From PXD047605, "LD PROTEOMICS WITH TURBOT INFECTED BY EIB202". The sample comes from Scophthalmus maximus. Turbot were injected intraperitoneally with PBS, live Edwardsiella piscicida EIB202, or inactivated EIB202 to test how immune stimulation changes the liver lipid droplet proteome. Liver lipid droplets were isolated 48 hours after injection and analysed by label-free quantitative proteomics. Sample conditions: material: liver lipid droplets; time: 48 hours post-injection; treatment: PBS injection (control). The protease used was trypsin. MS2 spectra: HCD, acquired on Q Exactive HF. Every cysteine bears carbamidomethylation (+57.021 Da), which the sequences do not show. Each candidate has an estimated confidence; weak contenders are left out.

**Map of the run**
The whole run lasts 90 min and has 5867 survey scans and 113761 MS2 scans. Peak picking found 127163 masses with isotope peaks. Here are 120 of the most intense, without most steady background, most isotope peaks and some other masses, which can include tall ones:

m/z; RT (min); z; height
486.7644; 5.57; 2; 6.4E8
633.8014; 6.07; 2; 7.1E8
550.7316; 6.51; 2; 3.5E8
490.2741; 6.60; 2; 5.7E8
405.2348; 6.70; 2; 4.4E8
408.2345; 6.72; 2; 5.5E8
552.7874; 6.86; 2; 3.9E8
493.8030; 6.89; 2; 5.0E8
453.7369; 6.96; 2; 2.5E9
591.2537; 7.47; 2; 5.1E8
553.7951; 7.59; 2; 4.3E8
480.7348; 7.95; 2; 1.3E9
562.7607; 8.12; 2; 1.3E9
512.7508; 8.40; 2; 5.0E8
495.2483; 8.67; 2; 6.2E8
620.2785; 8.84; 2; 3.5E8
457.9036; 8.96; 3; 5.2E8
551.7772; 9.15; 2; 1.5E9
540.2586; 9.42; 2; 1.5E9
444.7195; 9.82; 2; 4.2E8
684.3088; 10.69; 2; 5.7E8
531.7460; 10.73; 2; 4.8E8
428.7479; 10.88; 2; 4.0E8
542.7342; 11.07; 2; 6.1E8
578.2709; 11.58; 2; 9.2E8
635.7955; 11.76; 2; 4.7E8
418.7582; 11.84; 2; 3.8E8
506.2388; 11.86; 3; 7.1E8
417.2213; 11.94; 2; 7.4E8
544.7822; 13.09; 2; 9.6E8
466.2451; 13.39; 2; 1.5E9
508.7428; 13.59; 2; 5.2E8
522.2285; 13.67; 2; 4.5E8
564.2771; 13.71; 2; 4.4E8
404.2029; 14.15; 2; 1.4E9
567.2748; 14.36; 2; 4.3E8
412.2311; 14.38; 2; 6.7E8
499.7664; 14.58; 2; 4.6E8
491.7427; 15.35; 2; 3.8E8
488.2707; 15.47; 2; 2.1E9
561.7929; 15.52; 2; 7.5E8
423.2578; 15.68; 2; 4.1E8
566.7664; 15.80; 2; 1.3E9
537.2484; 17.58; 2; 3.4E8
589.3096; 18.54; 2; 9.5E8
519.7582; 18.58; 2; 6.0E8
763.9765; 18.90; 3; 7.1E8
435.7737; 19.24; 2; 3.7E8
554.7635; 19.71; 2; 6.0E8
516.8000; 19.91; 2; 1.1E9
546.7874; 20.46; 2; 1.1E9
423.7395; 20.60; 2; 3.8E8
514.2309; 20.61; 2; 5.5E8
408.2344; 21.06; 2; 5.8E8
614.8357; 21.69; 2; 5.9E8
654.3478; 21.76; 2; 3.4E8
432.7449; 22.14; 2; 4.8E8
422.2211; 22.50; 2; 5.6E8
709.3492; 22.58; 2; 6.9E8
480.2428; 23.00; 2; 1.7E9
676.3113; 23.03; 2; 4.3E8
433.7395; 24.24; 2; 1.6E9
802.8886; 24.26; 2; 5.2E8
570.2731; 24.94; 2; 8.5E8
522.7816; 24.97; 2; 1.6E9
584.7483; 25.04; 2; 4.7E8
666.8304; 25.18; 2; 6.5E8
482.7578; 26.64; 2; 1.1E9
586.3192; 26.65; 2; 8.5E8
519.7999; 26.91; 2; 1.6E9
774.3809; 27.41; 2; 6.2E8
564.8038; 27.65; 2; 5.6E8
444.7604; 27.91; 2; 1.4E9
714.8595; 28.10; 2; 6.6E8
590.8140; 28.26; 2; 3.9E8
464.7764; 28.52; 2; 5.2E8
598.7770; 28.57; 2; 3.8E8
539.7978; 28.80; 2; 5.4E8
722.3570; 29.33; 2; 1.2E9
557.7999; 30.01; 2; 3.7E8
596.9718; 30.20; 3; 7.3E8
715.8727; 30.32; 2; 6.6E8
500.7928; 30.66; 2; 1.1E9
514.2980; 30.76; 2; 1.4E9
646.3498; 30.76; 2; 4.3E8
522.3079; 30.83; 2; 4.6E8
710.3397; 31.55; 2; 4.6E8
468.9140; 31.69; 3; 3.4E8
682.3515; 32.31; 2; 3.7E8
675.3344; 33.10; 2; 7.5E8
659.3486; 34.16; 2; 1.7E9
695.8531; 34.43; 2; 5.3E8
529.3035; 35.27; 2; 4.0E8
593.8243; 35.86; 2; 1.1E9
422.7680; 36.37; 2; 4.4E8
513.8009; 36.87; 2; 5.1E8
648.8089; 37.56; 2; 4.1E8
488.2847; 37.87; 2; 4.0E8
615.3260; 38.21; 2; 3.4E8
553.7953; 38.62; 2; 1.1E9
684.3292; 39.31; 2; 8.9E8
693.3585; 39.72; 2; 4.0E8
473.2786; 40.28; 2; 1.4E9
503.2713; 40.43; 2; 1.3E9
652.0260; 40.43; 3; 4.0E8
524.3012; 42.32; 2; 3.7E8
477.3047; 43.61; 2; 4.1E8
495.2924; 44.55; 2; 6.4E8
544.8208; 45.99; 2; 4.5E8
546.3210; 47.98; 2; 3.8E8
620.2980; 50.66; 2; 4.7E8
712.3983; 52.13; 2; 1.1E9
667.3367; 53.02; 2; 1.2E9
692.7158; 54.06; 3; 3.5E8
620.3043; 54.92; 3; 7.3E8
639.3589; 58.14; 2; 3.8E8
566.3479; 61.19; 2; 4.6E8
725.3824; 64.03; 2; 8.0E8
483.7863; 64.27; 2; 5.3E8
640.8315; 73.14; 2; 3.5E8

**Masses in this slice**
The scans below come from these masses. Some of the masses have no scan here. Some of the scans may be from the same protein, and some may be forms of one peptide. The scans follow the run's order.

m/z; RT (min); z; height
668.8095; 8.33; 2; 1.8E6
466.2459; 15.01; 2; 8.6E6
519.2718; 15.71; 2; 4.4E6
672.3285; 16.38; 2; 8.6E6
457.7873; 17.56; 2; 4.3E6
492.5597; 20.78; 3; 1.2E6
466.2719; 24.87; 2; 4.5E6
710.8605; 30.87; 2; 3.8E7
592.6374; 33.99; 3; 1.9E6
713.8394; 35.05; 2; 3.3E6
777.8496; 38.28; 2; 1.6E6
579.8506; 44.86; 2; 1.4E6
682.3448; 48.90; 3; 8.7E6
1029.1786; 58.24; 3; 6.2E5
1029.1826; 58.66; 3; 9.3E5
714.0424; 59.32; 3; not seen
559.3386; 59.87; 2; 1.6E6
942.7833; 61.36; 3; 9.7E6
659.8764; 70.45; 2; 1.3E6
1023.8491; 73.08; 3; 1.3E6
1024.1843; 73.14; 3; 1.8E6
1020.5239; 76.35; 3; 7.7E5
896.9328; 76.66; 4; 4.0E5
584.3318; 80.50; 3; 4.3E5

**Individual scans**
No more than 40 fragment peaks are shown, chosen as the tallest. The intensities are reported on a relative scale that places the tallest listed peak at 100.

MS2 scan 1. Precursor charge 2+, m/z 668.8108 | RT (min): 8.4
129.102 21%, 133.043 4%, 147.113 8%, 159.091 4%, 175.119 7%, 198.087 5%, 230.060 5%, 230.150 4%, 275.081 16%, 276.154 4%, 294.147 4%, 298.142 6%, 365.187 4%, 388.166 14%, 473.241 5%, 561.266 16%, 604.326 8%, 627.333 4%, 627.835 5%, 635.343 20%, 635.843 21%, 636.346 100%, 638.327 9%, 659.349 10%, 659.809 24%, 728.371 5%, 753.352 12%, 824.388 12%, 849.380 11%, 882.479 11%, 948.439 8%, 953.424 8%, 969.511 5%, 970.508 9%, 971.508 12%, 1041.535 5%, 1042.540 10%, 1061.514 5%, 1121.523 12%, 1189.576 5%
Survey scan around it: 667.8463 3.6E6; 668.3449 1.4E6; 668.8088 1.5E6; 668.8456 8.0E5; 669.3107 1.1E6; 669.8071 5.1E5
Ranking:
1. QSPAEAN(+0.98)GGVSYR (confident)
Protein: Si:dkey-122a22.2 (si:dkey-122a22.2, A0A8D3ACC6)
Matched peaks: 175.119 y1; 198.087 b2-H2O; 298.142 internal PAE; 561.266 y11++; 638.327 y6; 659.809 precursor-H2O++; 753.352 y7; 824.388 y8; 953.424 y9; 1121.523 y11

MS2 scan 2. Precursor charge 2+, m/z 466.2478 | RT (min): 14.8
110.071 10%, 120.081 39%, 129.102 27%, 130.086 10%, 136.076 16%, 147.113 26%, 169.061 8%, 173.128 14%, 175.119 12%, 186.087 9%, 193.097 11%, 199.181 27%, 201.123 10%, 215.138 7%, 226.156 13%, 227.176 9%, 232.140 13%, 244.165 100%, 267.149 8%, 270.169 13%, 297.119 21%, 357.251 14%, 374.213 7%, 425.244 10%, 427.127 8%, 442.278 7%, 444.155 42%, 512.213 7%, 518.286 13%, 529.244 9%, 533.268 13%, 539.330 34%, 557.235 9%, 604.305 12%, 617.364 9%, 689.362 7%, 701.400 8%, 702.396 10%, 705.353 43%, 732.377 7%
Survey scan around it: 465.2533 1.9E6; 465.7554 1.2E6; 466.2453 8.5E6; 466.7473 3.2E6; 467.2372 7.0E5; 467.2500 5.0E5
Ranking:
1. EGQM(+15.99)LLPK (confident)
Protein: Si:dkey-122a22.2 (si:dkey-122a22.2, A0A8D3ACC6)
Matched peaks: 129.102 y1-H2O; 130.086 y1-NH3; 147.113 y1; 169.061 b2-H2O; 226.156 y2-H2O; 244.165 y2; 297.119 b3-H2O; 357.251 y3; 374.213 internal M(+15.99)LL; 444.155 b4-H2O; 557.235 b5-H2O; 617.364 y5

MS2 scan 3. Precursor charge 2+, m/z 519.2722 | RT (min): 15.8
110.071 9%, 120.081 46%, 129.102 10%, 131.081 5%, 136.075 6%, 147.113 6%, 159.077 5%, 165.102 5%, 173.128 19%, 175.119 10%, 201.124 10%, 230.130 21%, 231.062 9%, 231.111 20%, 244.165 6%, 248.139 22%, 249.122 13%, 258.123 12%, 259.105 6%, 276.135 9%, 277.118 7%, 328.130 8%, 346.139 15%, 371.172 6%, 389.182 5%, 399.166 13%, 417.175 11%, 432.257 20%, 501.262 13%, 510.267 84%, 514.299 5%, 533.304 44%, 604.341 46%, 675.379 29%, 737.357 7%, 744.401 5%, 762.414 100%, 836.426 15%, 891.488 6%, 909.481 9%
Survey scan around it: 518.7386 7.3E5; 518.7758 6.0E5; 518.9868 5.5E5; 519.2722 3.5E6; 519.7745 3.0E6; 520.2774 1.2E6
Ranking:
1. QFSAATGLSR (confident)
Protein: Si:dkey-122a22.2 (si:dkey-122a22.2, A0A8D3ACC6)
Matched peaks: 120.081 Imm-F; 131.081 internal SA-CO; 159.077 internal SA; 173.128 internal LS-CO; 175.119 y1; 201.124 internal LS; 248.139 a2; 258.123 b2-H2O; 259.105 b2-NH3; 276.135 b2; 346.139 b3-NH3; 417.175 b4-NH3; 432.257 y4; 510.267 precursor-H2O++; 533.304 y5; 604.341 y6; 675.379 y7; 744.401 y8-H2O; 762.414 y8; 909.481 y9

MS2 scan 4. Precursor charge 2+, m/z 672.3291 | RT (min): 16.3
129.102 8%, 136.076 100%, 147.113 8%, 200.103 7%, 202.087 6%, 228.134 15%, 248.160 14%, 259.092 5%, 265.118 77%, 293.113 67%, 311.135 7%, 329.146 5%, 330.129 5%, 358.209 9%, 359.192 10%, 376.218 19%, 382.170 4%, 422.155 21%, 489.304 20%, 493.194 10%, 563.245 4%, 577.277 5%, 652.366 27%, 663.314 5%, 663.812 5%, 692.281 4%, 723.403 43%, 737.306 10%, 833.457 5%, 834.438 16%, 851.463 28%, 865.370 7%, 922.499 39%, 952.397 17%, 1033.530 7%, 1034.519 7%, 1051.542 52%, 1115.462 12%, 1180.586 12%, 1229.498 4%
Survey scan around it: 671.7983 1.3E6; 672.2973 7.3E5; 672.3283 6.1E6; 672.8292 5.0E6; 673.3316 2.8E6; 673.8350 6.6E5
Ranking:
1. YEEAQAYIQTK (confident)
Protein: Guanine nucleotide-binding protein G(i) subunit alpha-2 (LOC118309080, A0A8D3BM55)
Matched peaks: 129.102 y1-H2O; 136.076 Imm-Y; 147.113 y1; 200.103 internal AQ; 248.160 y2; 259.092 internal EE; 265.118 a2; 293.113 b2; 311.135 internal EAQ-H2O; 329.146 internal EAQ; 330.129 internal EEA; 358.209 y3-H2O; 359.192 y3-NH3; 376.218 y3; 422.155 b3; 489.304 y4; 493.194 b4; 652.366 y5; 663.812 precursor-NH3++; 723.403 y6; 833.457 y7-H2O; 834.438 y7-NH3; 851.463 y7; 922.499 y8; 1033.530 y9-H2O; 1034.519 y9-NH3; 1051.542 y9; 1180.586 y10
Probable second peptide in the scan: INYSQCGDVMR (2+, m/z 671.80): 228.134 b2; 577.277 y5; 737.306 y6; 865.370 y7; 952.397 y8; 1115.462 y9; 1229.498 y10

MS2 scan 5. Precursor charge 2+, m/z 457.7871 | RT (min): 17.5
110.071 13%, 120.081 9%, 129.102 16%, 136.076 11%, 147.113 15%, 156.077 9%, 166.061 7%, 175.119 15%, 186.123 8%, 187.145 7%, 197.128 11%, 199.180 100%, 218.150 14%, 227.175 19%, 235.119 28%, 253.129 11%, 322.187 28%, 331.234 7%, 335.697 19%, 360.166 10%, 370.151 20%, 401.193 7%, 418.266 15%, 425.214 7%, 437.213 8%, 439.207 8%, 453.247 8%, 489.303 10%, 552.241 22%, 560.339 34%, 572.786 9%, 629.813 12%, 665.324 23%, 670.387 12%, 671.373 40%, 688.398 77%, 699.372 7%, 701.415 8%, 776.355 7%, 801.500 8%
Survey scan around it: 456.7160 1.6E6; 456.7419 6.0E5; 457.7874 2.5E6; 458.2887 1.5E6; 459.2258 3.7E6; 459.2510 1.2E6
Ranking:
1. LIQAASIAK (confident)
Protein: Si:dkey-122a22.2 (si:dkey-122a22.2, A0A8D3ACC6)
Matched peaks: 129.102 y1-H2O; 147.113 y1; 199.180 a2; 218.150 y2; 227.175 b2; 331.234 y3; 335.697 y7-H2O++; 418.266 y4; 489.303 y5; 560.339 y6; 670.387 y7-H2O; 671.373 y7-NH3; 688.398 y7

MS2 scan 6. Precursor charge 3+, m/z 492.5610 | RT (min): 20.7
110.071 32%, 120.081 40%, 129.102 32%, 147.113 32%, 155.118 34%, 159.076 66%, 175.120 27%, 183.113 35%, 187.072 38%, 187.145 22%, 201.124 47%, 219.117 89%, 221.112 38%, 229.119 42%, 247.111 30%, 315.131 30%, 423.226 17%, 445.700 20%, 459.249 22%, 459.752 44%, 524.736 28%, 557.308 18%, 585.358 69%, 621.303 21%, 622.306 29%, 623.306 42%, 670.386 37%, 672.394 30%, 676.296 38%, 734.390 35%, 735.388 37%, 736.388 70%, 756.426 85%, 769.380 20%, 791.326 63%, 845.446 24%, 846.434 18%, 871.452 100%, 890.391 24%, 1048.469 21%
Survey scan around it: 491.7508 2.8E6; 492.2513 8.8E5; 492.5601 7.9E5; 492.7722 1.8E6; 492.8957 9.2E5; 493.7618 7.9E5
Ranking:
1. DAQISAVDGCFHR (confident)
Protein: CTCK domain-containing protein (F2P81_010403, A0A6A4SXQ6)
Matched peaks: 110.071 Imm-H; 120.081 Imm-F; 159.076 a2; 175.120 y1; 187.072 b2; 315.131 b3; 445.700 y7++; 459.249 y3; 524.736 y9++; 676.296 y5; 791.326 y6; 890.391 y7; 1048.469 y9

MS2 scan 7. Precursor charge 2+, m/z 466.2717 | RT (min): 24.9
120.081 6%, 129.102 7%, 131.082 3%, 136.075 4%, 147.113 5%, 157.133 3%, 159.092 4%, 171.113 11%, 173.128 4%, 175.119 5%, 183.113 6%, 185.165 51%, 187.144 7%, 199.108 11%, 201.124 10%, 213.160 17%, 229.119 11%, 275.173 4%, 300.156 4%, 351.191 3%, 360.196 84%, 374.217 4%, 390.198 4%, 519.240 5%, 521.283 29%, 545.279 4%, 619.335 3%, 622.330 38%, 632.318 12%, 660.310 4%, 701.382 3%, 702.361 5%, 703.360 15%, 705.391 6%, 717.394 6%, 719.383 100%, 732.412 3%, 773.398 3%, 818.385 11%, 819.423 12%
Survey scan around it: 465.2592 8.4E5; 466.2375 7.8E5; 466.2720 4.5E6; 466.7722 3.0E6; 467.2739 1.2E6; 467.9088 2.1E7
Ranking:
1. VLPTFQAR (confident)
Protein: Si:dkey-122a22.2 (si:dkey-122a22.2, A0A8D3ACC6)
Matched peaks: 120.081 Imm-F; 171.113 internal PT-CO; 175.119 y1; 185.165 a2; 199.108 internal PT; 213.160 b2; 351.191 y6-H2O++; 360.196 y6++; 374.217 y3; 521.283 y4; 622.330 y5; 702.361 y6-NH3; 719.383 y6

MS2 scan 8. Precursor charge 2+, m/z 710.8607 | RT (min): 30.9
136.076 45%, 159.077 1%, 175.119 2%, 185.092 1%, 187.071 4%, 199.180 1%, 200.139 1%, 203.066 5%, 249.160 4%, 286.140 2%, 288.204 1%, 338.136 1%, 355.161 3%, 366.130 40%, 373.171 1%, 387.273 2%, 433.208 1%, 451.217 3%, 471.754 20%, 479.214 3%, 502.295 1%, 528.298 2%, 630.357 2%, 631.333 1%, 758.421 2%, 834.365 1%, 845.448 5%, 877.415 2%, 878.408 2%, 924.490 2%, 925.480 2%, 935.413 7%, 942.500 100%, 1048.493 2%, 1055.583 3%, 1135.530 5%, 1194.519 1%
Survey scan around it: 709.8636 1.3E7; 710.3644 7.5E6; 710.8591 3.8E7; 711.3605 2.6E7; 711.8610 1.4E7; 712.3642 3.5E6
Ranking:
1. SDYIPSQQDVLR (confident)
Protein: Guanine nucleotide-binding protein G(i) subunit alpha-2 (LOC118309080, A0A8D3BM55)
Matched peaks: 136.076 Imm-Y; 175.119 y1; 185.092 internal PS; 203.066 b2; 288.204 y2; 338.136 a3; 366.130 b3; 387.273 y3; 451.217 a4; 471.754 y8++; 479.214 b4; 502.295 y4; 528.298 y9++; 630.357 y5; 758.421 y6; 845.448 y7; 924.490 y8-H2O; 925.480 y8-NH3; 942.500 y8; 1055.583 y9
Probable second peptide in the scan: DAVSITEDEQWK (2+, m/z 710.83): 187.071 b2; 286.140 b3; 373.171 b4; 834.365 y6; 935.413 y7; 1048.493 y8; 1135.530 y9

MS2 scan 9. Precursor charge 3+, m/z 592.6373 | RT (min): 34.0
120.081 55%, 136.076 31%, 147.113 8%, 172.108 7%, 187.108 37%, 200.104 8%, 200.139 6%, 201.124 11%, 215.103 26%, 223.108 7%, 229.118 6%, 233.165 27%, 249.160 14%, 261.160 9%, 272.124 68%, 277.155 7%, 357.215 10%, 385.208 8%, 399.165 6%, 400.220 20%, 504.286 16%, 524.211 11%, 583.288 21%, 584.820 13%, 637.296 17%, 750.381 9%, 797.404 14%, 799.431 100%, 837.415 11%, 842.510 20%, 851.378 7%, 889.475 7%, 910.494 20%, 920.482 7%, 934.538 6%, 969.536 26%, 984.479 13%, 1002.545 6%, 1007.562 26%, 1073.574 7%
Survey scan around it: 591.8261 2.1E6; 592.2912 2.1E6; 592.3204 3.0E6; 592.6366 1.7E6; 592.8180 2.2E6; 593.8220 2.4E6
Ranking:
1. FLEESYPSANQIHIK (probable)
Protein: Si:dkey-122a22.2 (si:dkey-122a22.2, A0A8D3ACC6)
Matched peaks: 120.081 Imm-F; 136.076 Imm-Y; 147.113 y1; 233.165 a2; 261.160 b2; 504.286 y9++; 1007.562 y9
Probable second peptide in the scan: QAFSLIDM(+15.99)SR (2+, m/z 592.29): 200.104 b2; 524.211 y4; 637.296 y5; 750.381 y6; 837.415 y7; 984.479 y8

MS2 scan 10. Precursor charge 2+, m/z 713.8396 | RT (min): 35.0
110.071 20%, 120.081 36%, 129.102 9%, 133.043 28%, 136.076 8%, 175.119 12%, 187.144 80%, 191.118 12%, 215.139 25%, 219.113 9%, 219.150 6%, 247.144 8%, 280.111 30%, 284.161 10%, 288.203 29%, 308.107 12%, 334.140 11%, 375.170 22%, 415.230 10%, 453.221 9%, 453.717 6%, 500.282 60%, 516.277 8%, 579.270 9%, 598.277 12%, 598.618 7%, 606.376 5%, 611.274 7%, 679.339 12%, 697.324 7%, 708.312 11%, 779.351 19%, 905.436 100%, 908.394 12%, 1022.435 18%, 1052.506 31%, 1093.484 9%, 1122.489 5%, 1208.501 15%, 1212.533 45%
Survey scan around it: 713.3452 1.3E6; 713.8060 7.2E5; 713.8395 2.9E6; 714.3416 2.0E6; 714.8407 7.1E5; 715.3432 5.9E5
Ranking:
1. TICFPEYTGPNK (confident)
Protein: Guanine nucleotide-binding protein G(i) subunit alpha-2 (LOC118309080, A0A8D3BM55)
Matched peaks: 120.081 Imm-F; 129.102 y1-H2O; 133.043 Imm-C(cam); 136.076 Imm-Y; 187.144 a2; 215.139 b2; 280.111 internal CF-CO; 308.107 internal CF; 375.170 b3; 415.230 y4; 453.221 y8++; 516.277 y5; 679.339 y6; 905.436 y8; 1052.506 y9; 1212.533 y10

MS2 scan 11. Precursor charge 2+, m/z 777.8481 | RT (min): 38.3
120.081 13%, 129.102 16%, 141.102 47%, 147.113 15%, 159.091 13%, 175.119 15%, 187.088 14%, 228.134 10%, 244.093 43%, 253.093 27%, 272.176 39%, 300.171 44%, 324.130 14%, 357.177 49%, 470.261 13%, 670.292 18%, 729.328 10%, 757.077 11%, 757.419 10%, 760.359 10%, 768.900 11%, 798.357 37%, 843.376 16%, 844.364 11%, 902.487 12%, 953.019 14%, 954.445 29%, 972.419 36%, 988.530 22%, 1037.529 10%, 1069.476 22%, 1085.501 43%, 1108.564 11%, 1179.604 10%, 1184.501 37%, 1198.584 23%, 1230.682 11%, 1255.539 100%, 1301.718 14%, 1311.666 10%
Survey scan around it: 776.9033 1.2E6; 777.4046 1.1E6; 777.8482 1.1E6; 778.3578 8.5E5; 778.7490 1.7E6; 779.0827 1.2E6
Ranking:
1. LWADN(+0.98)GVQSCFTR (probable)
Protein: Guanine nucleotide-binding protein G(i) subunit alpha-2 (LOC118309080, A0A8D3BM55)
Matched peaks: 120.081 Imm-F; 159.091 Imm-W; 175.119 y1; 228.134 internal VQ; 272.176 a2; 300.171 b2; 670.292 y5; 798.357 y6; 954.445 y8; 1069.476 y9; 1184.501 y10; 1255.539 y11

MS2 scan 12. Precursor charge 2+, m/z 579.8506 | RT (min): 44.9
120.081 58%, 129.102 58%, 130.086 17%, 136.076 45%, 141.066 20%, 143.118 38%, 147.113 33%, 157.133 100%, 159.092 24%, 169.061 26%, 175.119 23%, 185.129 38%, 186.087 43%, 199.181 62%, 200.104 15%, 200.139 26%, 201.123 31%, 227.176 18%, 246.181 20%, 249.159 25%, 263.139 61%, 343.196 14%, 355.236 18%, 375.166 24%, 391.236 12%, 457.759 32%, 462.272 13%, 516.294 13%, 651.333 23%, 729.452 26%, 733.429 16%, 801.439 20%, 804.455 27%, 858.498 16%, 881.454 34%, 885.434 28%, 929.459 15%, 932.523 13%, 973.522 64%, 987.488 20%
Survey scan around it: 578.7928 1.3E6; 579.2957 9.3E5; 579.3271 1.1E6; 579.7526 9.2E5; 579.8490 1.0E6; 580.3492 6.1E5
Compared with scan 5, this peptide measures about 244.13 Da heavier. The peaks in common include scan 5's b2. Moved by the same mass: that scan's y1 to 391.236 (y3 here), y2 to 462.272 (y4 here), y5 to 733.429 (y7 here), y6 to 804.455 (y8 here), y7 to 932.523 (y9 here).
Ranking:
1. LIQAASIAKPF (confident)
Protein: Si:dkey-122a22.2 (si:dkey-122a22.2, A0A8D3ACC6)
Matched peaks: 120.081 Imm-F; 199.181 a2; 227.176 b2; 263.139 y2; 343.196 internal AASI; 355.236 b3; 391.236 y3; 457.759 y9-H2O++; 462.272 y4; 733.429 y7; 804.455 y8; 932.523 y9

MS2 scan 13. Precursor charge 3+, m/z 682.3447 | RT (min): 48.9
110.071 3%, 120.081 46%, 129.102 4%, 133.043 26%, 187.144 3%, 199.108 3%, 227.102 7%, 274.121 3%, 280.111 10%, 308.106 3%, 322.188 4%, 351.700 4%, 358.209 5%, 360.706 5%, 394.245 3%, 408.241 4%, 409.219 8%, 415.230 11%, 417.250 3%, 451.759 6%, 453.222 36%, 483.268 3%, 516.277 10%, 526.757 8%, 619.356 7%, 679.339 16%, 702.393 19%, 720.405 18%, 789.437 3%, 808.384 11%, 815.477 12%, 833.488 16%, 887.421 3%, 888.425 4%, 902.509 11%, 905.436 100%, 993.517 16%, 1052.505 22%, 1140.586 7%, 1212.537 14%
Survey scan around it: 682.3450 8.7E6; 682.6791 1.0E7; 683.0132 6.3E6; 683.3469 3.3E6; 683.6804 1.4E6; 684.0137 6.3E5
Compared with scan 10, this peptide measures about 618.35 Da heavier. Shared peaks include scan 10's y4, y5, y6, y8, y8++, y9 and y10. Shifted by that mass: that scan's b2 to 833.488 (b8 here), b3 to 993.517 (b9 here).
Ranking:
1. IAHSPLTICFPEYTGPNK (confident)
Protein: Guanine nucleotide-binding protein G(i) subunit alpha-2 (LOC118309080, A0A8D3BM55)
Matched peaks: 110.071 Imm-H; 120.081 Imm-F; 129.102 y1-H2O; 133.043 Imm-C(cam); 199.108 internal PE-CO; 227.102 internal PE; 274.121 internal IC; 280.111 internal CF-CO; 308.106 internal CF; 322.188 b3; 351.700 b7-H2O++; 358.209 y3; 360.706 b7++; 408.241 b8-H2O++; 409.219 b4; 415.230 y4; 417.250 b8++; 453.222 y8++; 516.277 y5; 526.757 y9++; 619.356 b6; 679.339 y6; 702.393 b7-H2O; 720.405 b7; 808.384 y7; 815.477 b8-H2O; 833.488 b8; 887.421 y8-H2O; 905.436 y8; 993.517 b9; 1052.505 y9; 1140.586 b10; 1212.537 y10

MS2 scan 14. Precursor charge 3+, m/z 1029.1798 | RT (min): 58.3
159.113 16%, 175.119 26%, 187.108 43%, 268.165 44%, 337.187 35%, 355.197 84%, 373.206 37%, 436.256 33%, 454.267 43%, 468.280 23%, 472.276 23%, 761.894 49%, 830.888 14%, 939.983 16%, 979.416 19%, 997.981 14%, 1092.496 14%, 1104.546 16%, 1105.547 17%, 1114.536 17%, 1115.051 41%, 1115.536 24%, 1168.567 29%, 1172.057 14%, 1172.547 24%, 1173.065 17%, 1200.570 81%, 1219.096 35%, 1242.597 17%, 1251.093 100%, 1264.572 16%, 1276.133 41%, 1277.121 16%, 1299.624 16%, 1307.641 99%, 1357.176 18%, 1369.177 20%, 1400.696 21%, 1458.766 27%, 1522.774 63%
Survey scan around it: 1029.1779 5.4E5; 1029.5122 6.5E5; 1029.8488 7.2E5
Ranking:
1. VSVSVITGDSFDEQVPAHLNQM(+15.99)VAELQR (probable)
Protein: Si:dkey-122a22.2 (si:dkey-122a22.2, A0A8D3ACC6)
Matched peaks: 159.113 a2; 175.119 y1; 187.108 b2; 268.165 b3-H2O; 355.197 b4-H2O; 373.206 b4; 454.267 b5-H2O; 472.276 b5; 761.894 y13++; 939.983 y16++; 1104.546 y9; 1105.547 y19-H2O++; 1114.536 y19++; 1168.567 y21-CH4SO++; 1172.057 y20++; 1200.570 y21++; 1219.096 y22-CH4SO++; 1242.597 y22-NH3++; 1251.093 y22++; 1307.641 y23++; 1357.176 y24++; 1400.696 y25++; 1522.774 y13

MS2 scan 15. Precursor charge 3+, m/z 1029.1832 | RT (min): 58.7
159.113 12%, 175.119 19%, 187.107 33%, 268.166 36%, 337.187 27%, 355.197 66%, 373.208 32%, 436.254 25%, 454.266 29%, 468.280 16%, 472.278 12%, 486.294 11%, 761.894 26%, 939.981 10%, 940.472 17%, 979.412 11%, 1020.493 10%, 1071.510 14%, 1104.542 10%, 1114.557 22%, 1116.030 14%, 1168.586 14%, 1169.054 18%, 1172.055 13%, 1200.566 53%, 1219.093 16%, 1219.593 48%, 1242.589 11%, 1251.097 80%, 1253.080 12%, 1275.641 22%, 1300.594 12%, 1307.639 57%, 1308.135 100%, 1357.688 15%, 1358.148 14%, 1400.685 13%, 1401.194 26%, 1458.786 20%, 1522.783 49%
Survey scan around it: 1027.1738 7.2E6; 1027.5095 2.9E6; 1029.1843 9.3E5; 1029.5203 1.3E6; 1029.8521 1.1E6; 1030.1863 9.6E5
Same precursor as scan 14 and at about the same time. The peaks in common include scan 14's y13, y13++, y16++, y20++, y21++, y22++, y23++ and y25++.
Ranking:
1. VSVSVITGDSFDEQVPAHLNQM(+15.99)VAELQR (probable)
Protein: Si:dkey-122a22.2 (si:dkey-122a22.2, A0A8D3ACC6)
Matched peaks: 159.113 a2; 175.119 y1; 187.107 b2; 268.166 b3-H2O; 355.197 b4-H2O; 373.208 b4; 454.266 b5-H2O; 472.278 b5; 761.894 y13++; 939.981 y16++; 1104.542 y9; 1172.055 y20++; 1200.566 y21++; 1219.093 y22-CH4SO++; 1242.589 y22-NH3++; 1251.097 y22++; 1275.641 y23-CH4SO++; 1307.639 y23++; 1308.135 y23++ 13C; 1400.685 y25++; 1401.194 y25++ 13C; 1458.786 y13-CH4SO; 1522.783 y13

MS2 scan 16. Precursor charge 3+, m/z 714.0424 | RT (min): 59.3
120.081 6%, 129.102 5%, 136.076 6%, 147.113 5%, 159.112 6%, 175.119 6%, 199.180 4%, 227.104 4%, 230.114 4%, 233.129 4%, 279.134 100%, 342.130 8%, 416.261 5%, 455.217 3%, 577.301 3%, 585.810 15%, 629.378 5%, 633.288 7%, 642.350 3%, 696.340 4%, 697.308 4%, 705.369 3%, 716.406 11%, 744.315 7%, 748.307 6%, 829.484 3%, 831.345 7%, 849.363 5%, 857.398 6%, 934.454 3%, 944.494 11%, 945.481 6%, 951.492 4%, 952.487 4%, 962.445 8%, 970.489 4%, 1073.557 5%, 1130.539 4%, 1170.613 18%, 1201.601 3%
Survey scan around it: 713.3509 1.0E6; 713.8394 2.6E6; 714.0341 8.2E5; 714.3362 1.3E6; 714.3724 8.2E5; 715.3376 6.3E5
Ranking:
1. SAAAEEQGILPEDLSNVIQR (probable)
Protein: Guanine nucleotide-binding protein G(i) subunit alpha-2 (LOC118309080, A0A8D3BM55)
Matched peaks: 175.119 y1; 230.114 b3; 342.130 internal PED; 416.261 y3; 455.217 internal LPED; 577.301 y10-NH3++; 585.810 y10++; 629.378 y5; 642.350 y11++; 716.406 y6; 744.315 b8; 829.484 y7; 857.398 b9; 952.487 b10-H2O; 970.489 b10; 1073.557 y9; 1170.613 y10

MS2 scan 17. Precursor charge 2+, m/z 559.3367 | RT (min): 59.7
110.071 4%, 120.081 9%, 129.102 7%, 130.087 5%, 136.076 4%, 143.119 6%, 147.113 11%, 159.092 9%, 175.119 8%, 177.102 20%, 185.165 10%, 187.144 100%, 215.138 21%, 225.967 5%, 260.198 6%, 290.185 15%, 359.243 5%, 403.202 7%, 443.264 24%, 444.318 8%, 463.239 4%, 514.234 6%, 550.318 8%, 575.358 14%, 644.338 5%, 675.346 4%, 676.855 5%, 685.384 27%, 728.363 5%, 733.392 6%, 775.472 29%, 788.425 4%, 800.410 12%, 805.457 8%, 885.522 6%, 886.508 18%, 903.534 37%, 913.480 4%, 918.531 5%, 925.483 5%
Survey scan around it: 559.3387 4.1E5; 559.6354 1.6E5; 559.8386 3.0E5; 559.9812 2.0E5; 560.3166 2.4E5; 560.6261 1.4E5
Ranking:
1. TIQSIMAIIK (confident)
Protein: Guanine nucleotide-binding protein G(i) subunit alpha-2 (LOC118309080, A0A8D3BM55)
Matched peaks: 129.102 y1-H2O; 130.087 y1-NH3; 147.113 y1; 187.144 a2; 215.138 b2; 260.198 y2; 403.202 internal SIMA; 443.264 y8-H2O++; 444.318 y4; 575.358 y5; 728.363 b7-NH3; 775.472 y7; 885.522 y8-H2O; 886.508 y8-NH3; 903.534 y8

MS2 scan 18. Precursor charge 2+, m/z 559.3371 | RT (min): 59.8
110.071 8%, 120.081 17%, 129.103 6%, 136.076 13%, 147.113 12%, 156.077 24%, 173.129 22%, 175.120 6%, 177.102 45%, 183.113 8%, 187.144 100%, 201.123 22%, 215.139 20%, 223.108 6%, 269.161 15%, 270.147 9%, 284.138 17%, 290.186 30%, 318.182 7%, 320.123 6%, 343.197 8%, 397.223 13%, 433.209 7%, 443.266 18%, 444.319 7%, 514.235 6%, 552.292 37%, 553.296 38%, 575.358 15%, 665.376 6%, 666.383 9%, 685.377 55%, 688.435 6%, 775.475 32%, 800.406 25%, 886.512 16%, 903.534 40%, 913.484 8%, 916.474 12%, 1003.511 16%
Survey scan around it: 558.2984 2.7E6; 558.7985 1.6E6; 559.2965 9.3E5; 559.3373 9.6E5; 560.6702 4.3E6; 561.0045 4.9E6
The same precursor as scan 17 and at about the same time. The peaks in common include scan 17's b2, y1, y4, y5, y7 and y8.
Ranking:
1. TIQSIMAIIK (confident)
Protein: Guanine nucleotide-binding protein G(i) subunit alpha-2 (LOC118309080, A0A8D3BM55)
Matched peaks: 129.103 y1-H2O; 147.113 y1; 187.144 a2; 215.139 b2; 343.197 b3; 443.266 y8-H2O++; 444.319 y4; 575.358 y5; 775.475 y7; 886.512 y8-NH3; 903.534 y8

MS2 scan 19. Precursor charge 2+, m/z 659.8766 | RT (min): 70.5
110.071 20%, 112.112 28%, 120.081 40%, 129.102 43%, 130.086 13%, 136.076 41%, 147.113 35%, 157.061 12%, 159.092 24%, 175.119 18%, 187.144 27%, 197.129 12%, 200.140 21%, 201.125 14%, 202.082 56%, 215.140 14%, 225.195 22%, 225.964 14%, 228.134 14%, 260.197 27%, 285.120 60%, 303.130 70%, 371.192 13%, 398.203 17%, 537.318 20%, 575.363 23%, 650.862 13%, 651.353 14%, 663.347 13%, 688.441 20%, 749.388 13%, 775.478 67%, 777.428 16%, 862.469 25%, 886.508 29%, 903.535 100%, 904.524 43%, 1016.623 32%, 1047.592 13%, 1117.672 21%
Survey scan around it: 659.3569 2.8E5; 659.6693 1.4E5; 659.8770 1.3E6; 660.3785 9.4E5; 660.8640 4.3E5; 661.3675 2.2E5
Relative to scan 18, this peptide measures about 201.08 Da heavier. Recurring here: that scan's y1, y5, y7 and y8.
Ranking:
1. SNTIQSIMAIIK (confident)
Protein: Guanine nucleotide-binding protein G(i) subunit alpha-2 (LOC118309080, A0A8D3BM55)
Matched peaks: 129.102 y1-H2O; 130.086 y1-NH3; 147.113 y1; 187.144 internal TI-CO; 197.129 internal TI-H2O; 201.125 internal SI; 202.082 b2; 215.140 internal TI; 260.197 y2; 285.120 b3-H2O; 303.130 b3; 398.203 b4-H2O; 575.363 y5; 650.862 precursor-H2O++; 651.353 precursor-NH3++; 688.441 y6; 775.478 y7; 886.508 y8-NH3; 903.535 y8; 1016.623 y9; 1117.672 y10

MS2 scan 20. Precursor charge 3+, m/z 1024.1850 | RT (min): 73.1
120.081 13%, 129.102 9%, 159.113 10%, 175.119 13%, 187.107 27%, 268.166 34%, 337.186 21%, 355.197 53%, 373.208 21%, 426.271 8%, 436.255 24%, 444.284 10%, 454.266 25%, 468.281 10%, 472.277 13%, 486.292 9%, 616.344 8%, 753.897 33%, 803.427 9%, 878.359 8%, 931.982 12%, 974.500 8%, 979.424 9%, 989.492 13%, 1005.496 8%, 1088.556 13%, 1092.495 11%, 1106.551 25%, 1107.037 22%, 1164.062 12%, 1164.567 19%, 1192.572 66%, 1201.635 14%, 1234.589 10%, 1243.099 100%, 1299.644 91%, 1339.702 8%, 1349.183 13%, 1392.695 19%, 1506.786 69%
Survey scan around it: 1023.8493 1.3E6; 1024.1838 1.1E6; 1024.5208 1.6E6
Ranking:
1. VSVSVITGDSFDEQVPAHLNQMVAELQR isolated at M+1 (confident)
Protein: Si:dkey-122a22.2 (si:dkey-122a22.2, A0A8D3ACC6)
Matched peaks: 120.081 Imm-F; 159.113 a2; 175.119 y1; 187.107 b2; 268.166 b3-H2O; 355.197 b4-H2O; 373.208 b4; 444.284 a5; 454.266 b5-H2O; 472.277 b5; 616.344 y5; 753.897 y13++; 803.427 y14++; 931.982 y16++; 974.500 y8; 989.492 y17++; 1088.556 y9; 1106.551 y19++; 1164.062 y20++; 1164.567 y20++ 13C; 1192.572 y21++; 1201.635 y10; 1234.589 y22-NH3++; 1243.099 y22++; 1299.644 y23++; 1349.183 y24++; 1392.695 y25++; 1506.786 y13

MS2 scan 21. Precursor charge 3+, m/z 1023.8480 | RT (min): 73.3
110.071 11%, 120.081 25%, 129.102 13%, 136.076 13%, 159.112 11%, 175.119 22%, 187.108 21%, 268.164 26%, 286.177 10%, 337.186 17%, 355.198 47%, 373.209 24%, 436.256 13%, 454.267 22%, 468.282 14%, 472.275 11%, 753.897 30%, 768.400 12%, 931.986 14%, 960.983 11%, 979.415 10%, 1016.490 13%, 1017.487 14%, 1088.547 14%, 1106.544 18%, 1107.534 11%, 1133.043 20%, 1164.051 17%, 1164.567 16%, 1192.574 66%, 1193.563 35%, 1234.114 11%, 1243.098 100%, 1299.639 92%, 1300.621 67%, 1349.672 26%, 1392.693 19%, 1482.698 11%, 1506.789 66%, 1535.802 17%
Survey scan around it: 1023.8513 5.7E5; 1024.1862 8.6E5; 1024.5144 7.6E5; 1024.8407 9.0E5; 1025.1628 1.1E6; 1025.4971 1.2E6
Compared with scan 14, the neutral mass is about 16.00 Da lighter. Recurring here: that scan's b2, b4, b5 and y1. Moved by the same mass, divided by the ion's charge: scan 14's y9 to 1088.547, y13 to 1506.789, y13++ to 753.897, y16++ to 931.986, y19++ to 1106.544.
Ranking:
1. VSVSVITGDSFDEQVPAHLNQMVAELQR (probable)
Protein: Si:dkey-122a22.2 (si:dkey-122a22.2, A0A8D3ACC6)
Matched peaks: 110.071 Imm-H; 120.081 Imm-F; 159.112 a2; 175.119 y1; 187.108 b2; 268.164 b3-H2O; 286.177 b3; 355.198 b4-H2O; 373.209 b4; 454.267 b5-H2O; 472.275 b5; 753.897 y13++; 931.986 y16++; 1088.547 y9; 1106.544 y19++; 1164.051 y20++; 1192.574 y21++; 1243.098 y22++; 1299.639 y23++; 1392.693 y25++; 1506.789 y13

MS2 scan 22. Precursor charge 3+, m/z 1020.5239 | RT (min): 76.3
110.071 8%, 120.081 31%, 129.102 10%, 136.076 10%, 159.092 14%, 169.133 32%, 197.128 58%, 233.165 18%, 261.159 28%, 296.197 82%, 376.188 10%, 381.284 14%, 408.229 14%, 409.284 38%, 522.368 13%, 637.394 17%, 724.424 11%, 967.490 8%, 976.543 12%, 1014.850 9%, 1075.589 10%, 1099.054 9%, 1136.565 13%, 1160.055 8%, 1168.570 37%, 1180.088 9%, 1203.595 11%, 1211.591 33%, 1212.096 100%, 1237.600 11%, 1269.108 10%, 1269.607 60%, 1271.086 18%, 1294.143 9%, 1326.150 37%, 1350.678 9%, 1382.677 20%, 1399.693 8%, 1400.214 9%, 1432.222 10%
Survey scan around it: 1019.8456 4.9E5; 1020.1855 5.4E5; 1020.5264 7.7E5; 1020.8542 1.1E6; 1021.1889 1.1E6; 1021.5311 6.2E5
Ranking:
1. PVVILDSPTGM(+15.99)SSDVWFHVQESVATLTK (probable)
Protein: Si:dkey-122a22.2 (si:dkey-122a22.2, A0A8D3ACC6)
Matched peaks: 110.071 Imm-H; 120.081 Imm-F; 129.102 y1-H2O; 159.092 Imm-W; 169.133 a2; 197.128 b2; 296.197 b3; 409.284 b4; 522.368 b5; 637.394 b6; 724.424 b7; 967.490 y17++; 976.543 y9; 1014.850 precursor-NH3+++; 1075.589 y10; 1136.565 y21-CH4SO++; 1160.055 y21-NH3++; 1168.570 y21++; 1180.088 y22-CH4SO++; 1212.096 y22++; 1237.600 y23-CH4SO++; 1269.607 y23++; 1294.143 y24-CH4SO++; 1326.150 y24++; 1350.678 y25-CH4SO++; 1382.677 y25++; 1400.214 y26-CH4SO++; 1432.222 y26++

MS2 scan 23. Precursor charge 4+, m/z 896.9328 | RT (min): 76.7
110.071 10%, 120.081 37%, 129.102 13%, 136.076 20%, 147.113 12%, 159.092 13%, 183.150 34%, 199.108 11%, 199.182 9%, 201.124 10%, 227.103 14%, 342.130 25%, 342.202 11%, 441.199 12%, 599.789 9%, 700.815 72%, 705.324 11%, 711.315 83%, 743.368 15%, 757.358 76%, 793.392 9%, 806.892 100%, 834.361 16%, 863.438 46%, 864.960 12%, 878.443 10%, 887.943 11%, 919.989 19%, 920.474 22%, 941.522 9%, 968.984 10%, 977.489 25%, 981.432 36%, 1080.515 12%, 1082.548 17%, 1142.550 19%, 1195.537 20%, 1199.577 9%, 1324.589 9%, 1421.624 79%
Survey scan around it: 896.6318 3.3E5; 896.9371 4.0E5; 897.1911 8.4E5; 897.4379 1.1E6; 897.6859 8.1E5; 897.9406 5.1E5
Ranking:
1. FYSHIHDAQVSDLVLIDPIPEDVFEEDQWK (confident)
Protein: Si:dkey-122a22.2 (si:dkey-122a22.2, A0A8D3ACC6)
Matched peaks: 110.071 Imm-H; 120.081 Imm-F; 129.102 y1-H2O; 136.076 Imm-Y; 147.113 y1; 159.092 Imm-W; 199.108 internal PE-CO; 227.103 internal PE; 342.130 internal PED; 342.202 internal LID; 441.199 internal PEDV; 599.789 b10++; 700.815 b12++; 705.324 y5; 711.315 y11++; 757.358 b13++; 806.892 b14++; 834.361 y6; 863.438 b15++; 919.989 b16++; 968.984 b17-NH3++; 977.489 b17++; 981.432 y7; 1080.515 y8; 1082.548 b19++; 1195.537 y9; 1324.589 y10; 1421.624 y11

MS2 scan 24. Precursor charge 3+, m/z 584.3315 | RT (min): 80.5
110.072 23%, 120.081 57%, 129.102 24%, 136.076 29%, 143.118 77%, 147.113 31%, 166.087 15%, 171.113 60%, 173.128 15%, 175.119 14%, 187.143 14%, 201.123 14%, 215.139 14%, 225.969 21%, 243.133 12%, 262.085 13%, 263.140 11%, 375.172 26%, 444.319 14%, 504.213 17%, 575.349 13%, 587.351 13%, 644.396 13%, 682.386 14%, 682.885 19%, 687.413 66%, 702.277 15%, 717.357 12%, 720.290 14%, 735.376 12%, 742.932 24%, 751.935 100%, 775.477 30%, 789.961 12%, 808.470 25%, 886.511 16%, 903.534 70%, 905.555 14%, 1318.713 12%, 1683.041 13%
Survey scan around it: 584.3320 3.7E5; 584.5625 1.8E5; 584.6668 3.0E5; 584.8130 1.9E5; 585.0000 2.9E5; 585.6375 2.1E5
Relative to scan 19, this peptide measures about 432.23 Da heavier. Recurring here: that scan's y1, y7 and y8. Moved by the same mass: that scan's b3 to 735.376 (b7 here).
Ranking:
1. AVVYSNTIQSIMAIIK (confident)
Protein: Guanine nucleotide-binding protein G(i) subunit alpha-2 (LOC118309080, A0A8D3BM55)
Matched peaks: 129.102 y1-H2O; 136.076 Imm-Y; 143.118 a2; 147.113 y1; 171.113 b2; 187.143 y3++; 444.319 y4; 717.357 b7-H2O; 735.376 b7; 775.477 y7; 886.511 y8-NH3; 903.534 y8

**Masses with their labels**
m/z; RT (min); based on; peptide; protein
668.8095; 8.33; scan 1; QSPAEAN(+0.98)GGVSYR; si:dkey-122a22.2
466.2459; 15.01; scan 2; EGQM(+15.99)LLPK; si:dkey-122a22.2
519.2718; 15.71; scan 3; QFSAATGLSR; si:dkey-122a22.2
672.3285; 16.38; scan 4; YEEAQAYIQTK; Guanine nucleotide-binding protein G(i) subunit alpha-2 (A0A8D3BM55)
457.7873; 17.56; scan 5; LIQAASIAK; si:dkey-122a22.2
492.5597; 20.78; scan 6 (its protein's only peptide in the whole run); DAQISAVDGCFHR; CTCK domain-containing protein (A0A6A4SXQ6) (rests on one peptide)
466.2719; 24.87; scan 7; VLPTFQAR; si:dkey-122a22.2
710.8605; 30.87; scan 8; SDYIPSQQDVLR; Guanine nucleotide-binding protein G(i) subunit alpha-2 (A0A8D3BM55)
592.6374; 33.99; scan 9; FLEESYPSANQIHIK; si:dkey-122a22.2
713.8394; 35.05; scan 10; TICFPEYTGPNK; Guanine nucleotide-binding protein G(i) subunit alpha-2 (A0A8D3BM55)
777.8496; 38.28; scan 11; LWADN(+0.98)GVQSCFTR; Guanine nucleotide-binding protein G(i) subunit alpha-2 (A0A8D3BM55)
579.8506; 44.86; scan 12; LIQAASIAKPF; si:dkey-122a22.2
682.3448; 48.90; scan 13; IAHSPLTICFPEYTGPNK; Guanine nucleotide-binding protein G(i) subunit alpha-2 (A0A8D3BM55)
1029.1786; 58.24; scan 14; VSVSVITGDSFDEQVPAHLNQM(+15.99)VAELQR; si:dkey-122a22.2
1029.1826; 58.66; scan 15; VSVSVITGDSFDEQVPAHLNQM(+15.99)VAELQR; si:dkey-122a22.2
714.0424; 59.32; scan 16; SAAAEEQGILPEDLSNVIQR; Guanine nucleotide-binding protein G(i) subunit alpha-2 (A0A8D3BM55)
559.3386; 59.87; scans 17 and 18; TIQSIMAIIK; Guanine nucleotide-binding protein G(i) subunit alpha-2 (A0A8D3BM55)
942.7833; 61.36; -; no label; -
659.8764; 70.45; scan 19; SNTIQSIMAIIK; Guanine nucleotide-binding protein G(i) subunit alpha-2 (A0A8D3BM55)
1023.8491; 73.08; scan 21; VSVSVITGDSFDEQVPAHLNQMVAELQR; si:dkey-122a22.2
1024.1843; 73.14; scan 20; VSVSVITGDSFDEQVPAHLNQMVAELQR isolated at M+1; si:dkey-122a22.2
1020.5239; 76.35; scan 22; PVVILDSPTGM(+15.99)SSDVWFHVQESVATLTK; si:dkey-122a22.2
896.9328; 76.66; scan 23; FYSHIHDAQVSDLVLIDPIPEDVFEEDQWK; si:dkey-122a22.2
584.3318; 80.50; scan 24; AVVYSNTIQSIMAIIK; Guanine nucleotide-binding protein G(i) subunit alpha-2 (A0A8D3BM55)

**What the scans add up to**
- Scans 1, 2, 3, 5, 7, 9, 12, 14, 15, 20, 21, 22 and 23: 10 peptides of Si:dkey-122a22.2 (si:dkey-122a22.2, A0A8D3ACC6). These scans cover residues 27-39, 67-74, 97-124, 166-176, 190-219, 226-243, 308-335 and 337-351 of its 383 residues.
- Scans 4, 8, 10, 11, 13, 16, 17, 18, 19 and 24: 9 peptides of Guanine nucleotide-binding protein G(i) subunit alpha-2 (LOC118309080, A0A8D3BM55). These scans cover residues 96-111, 136-168, 191-202 and 304-332 of its 380 residues.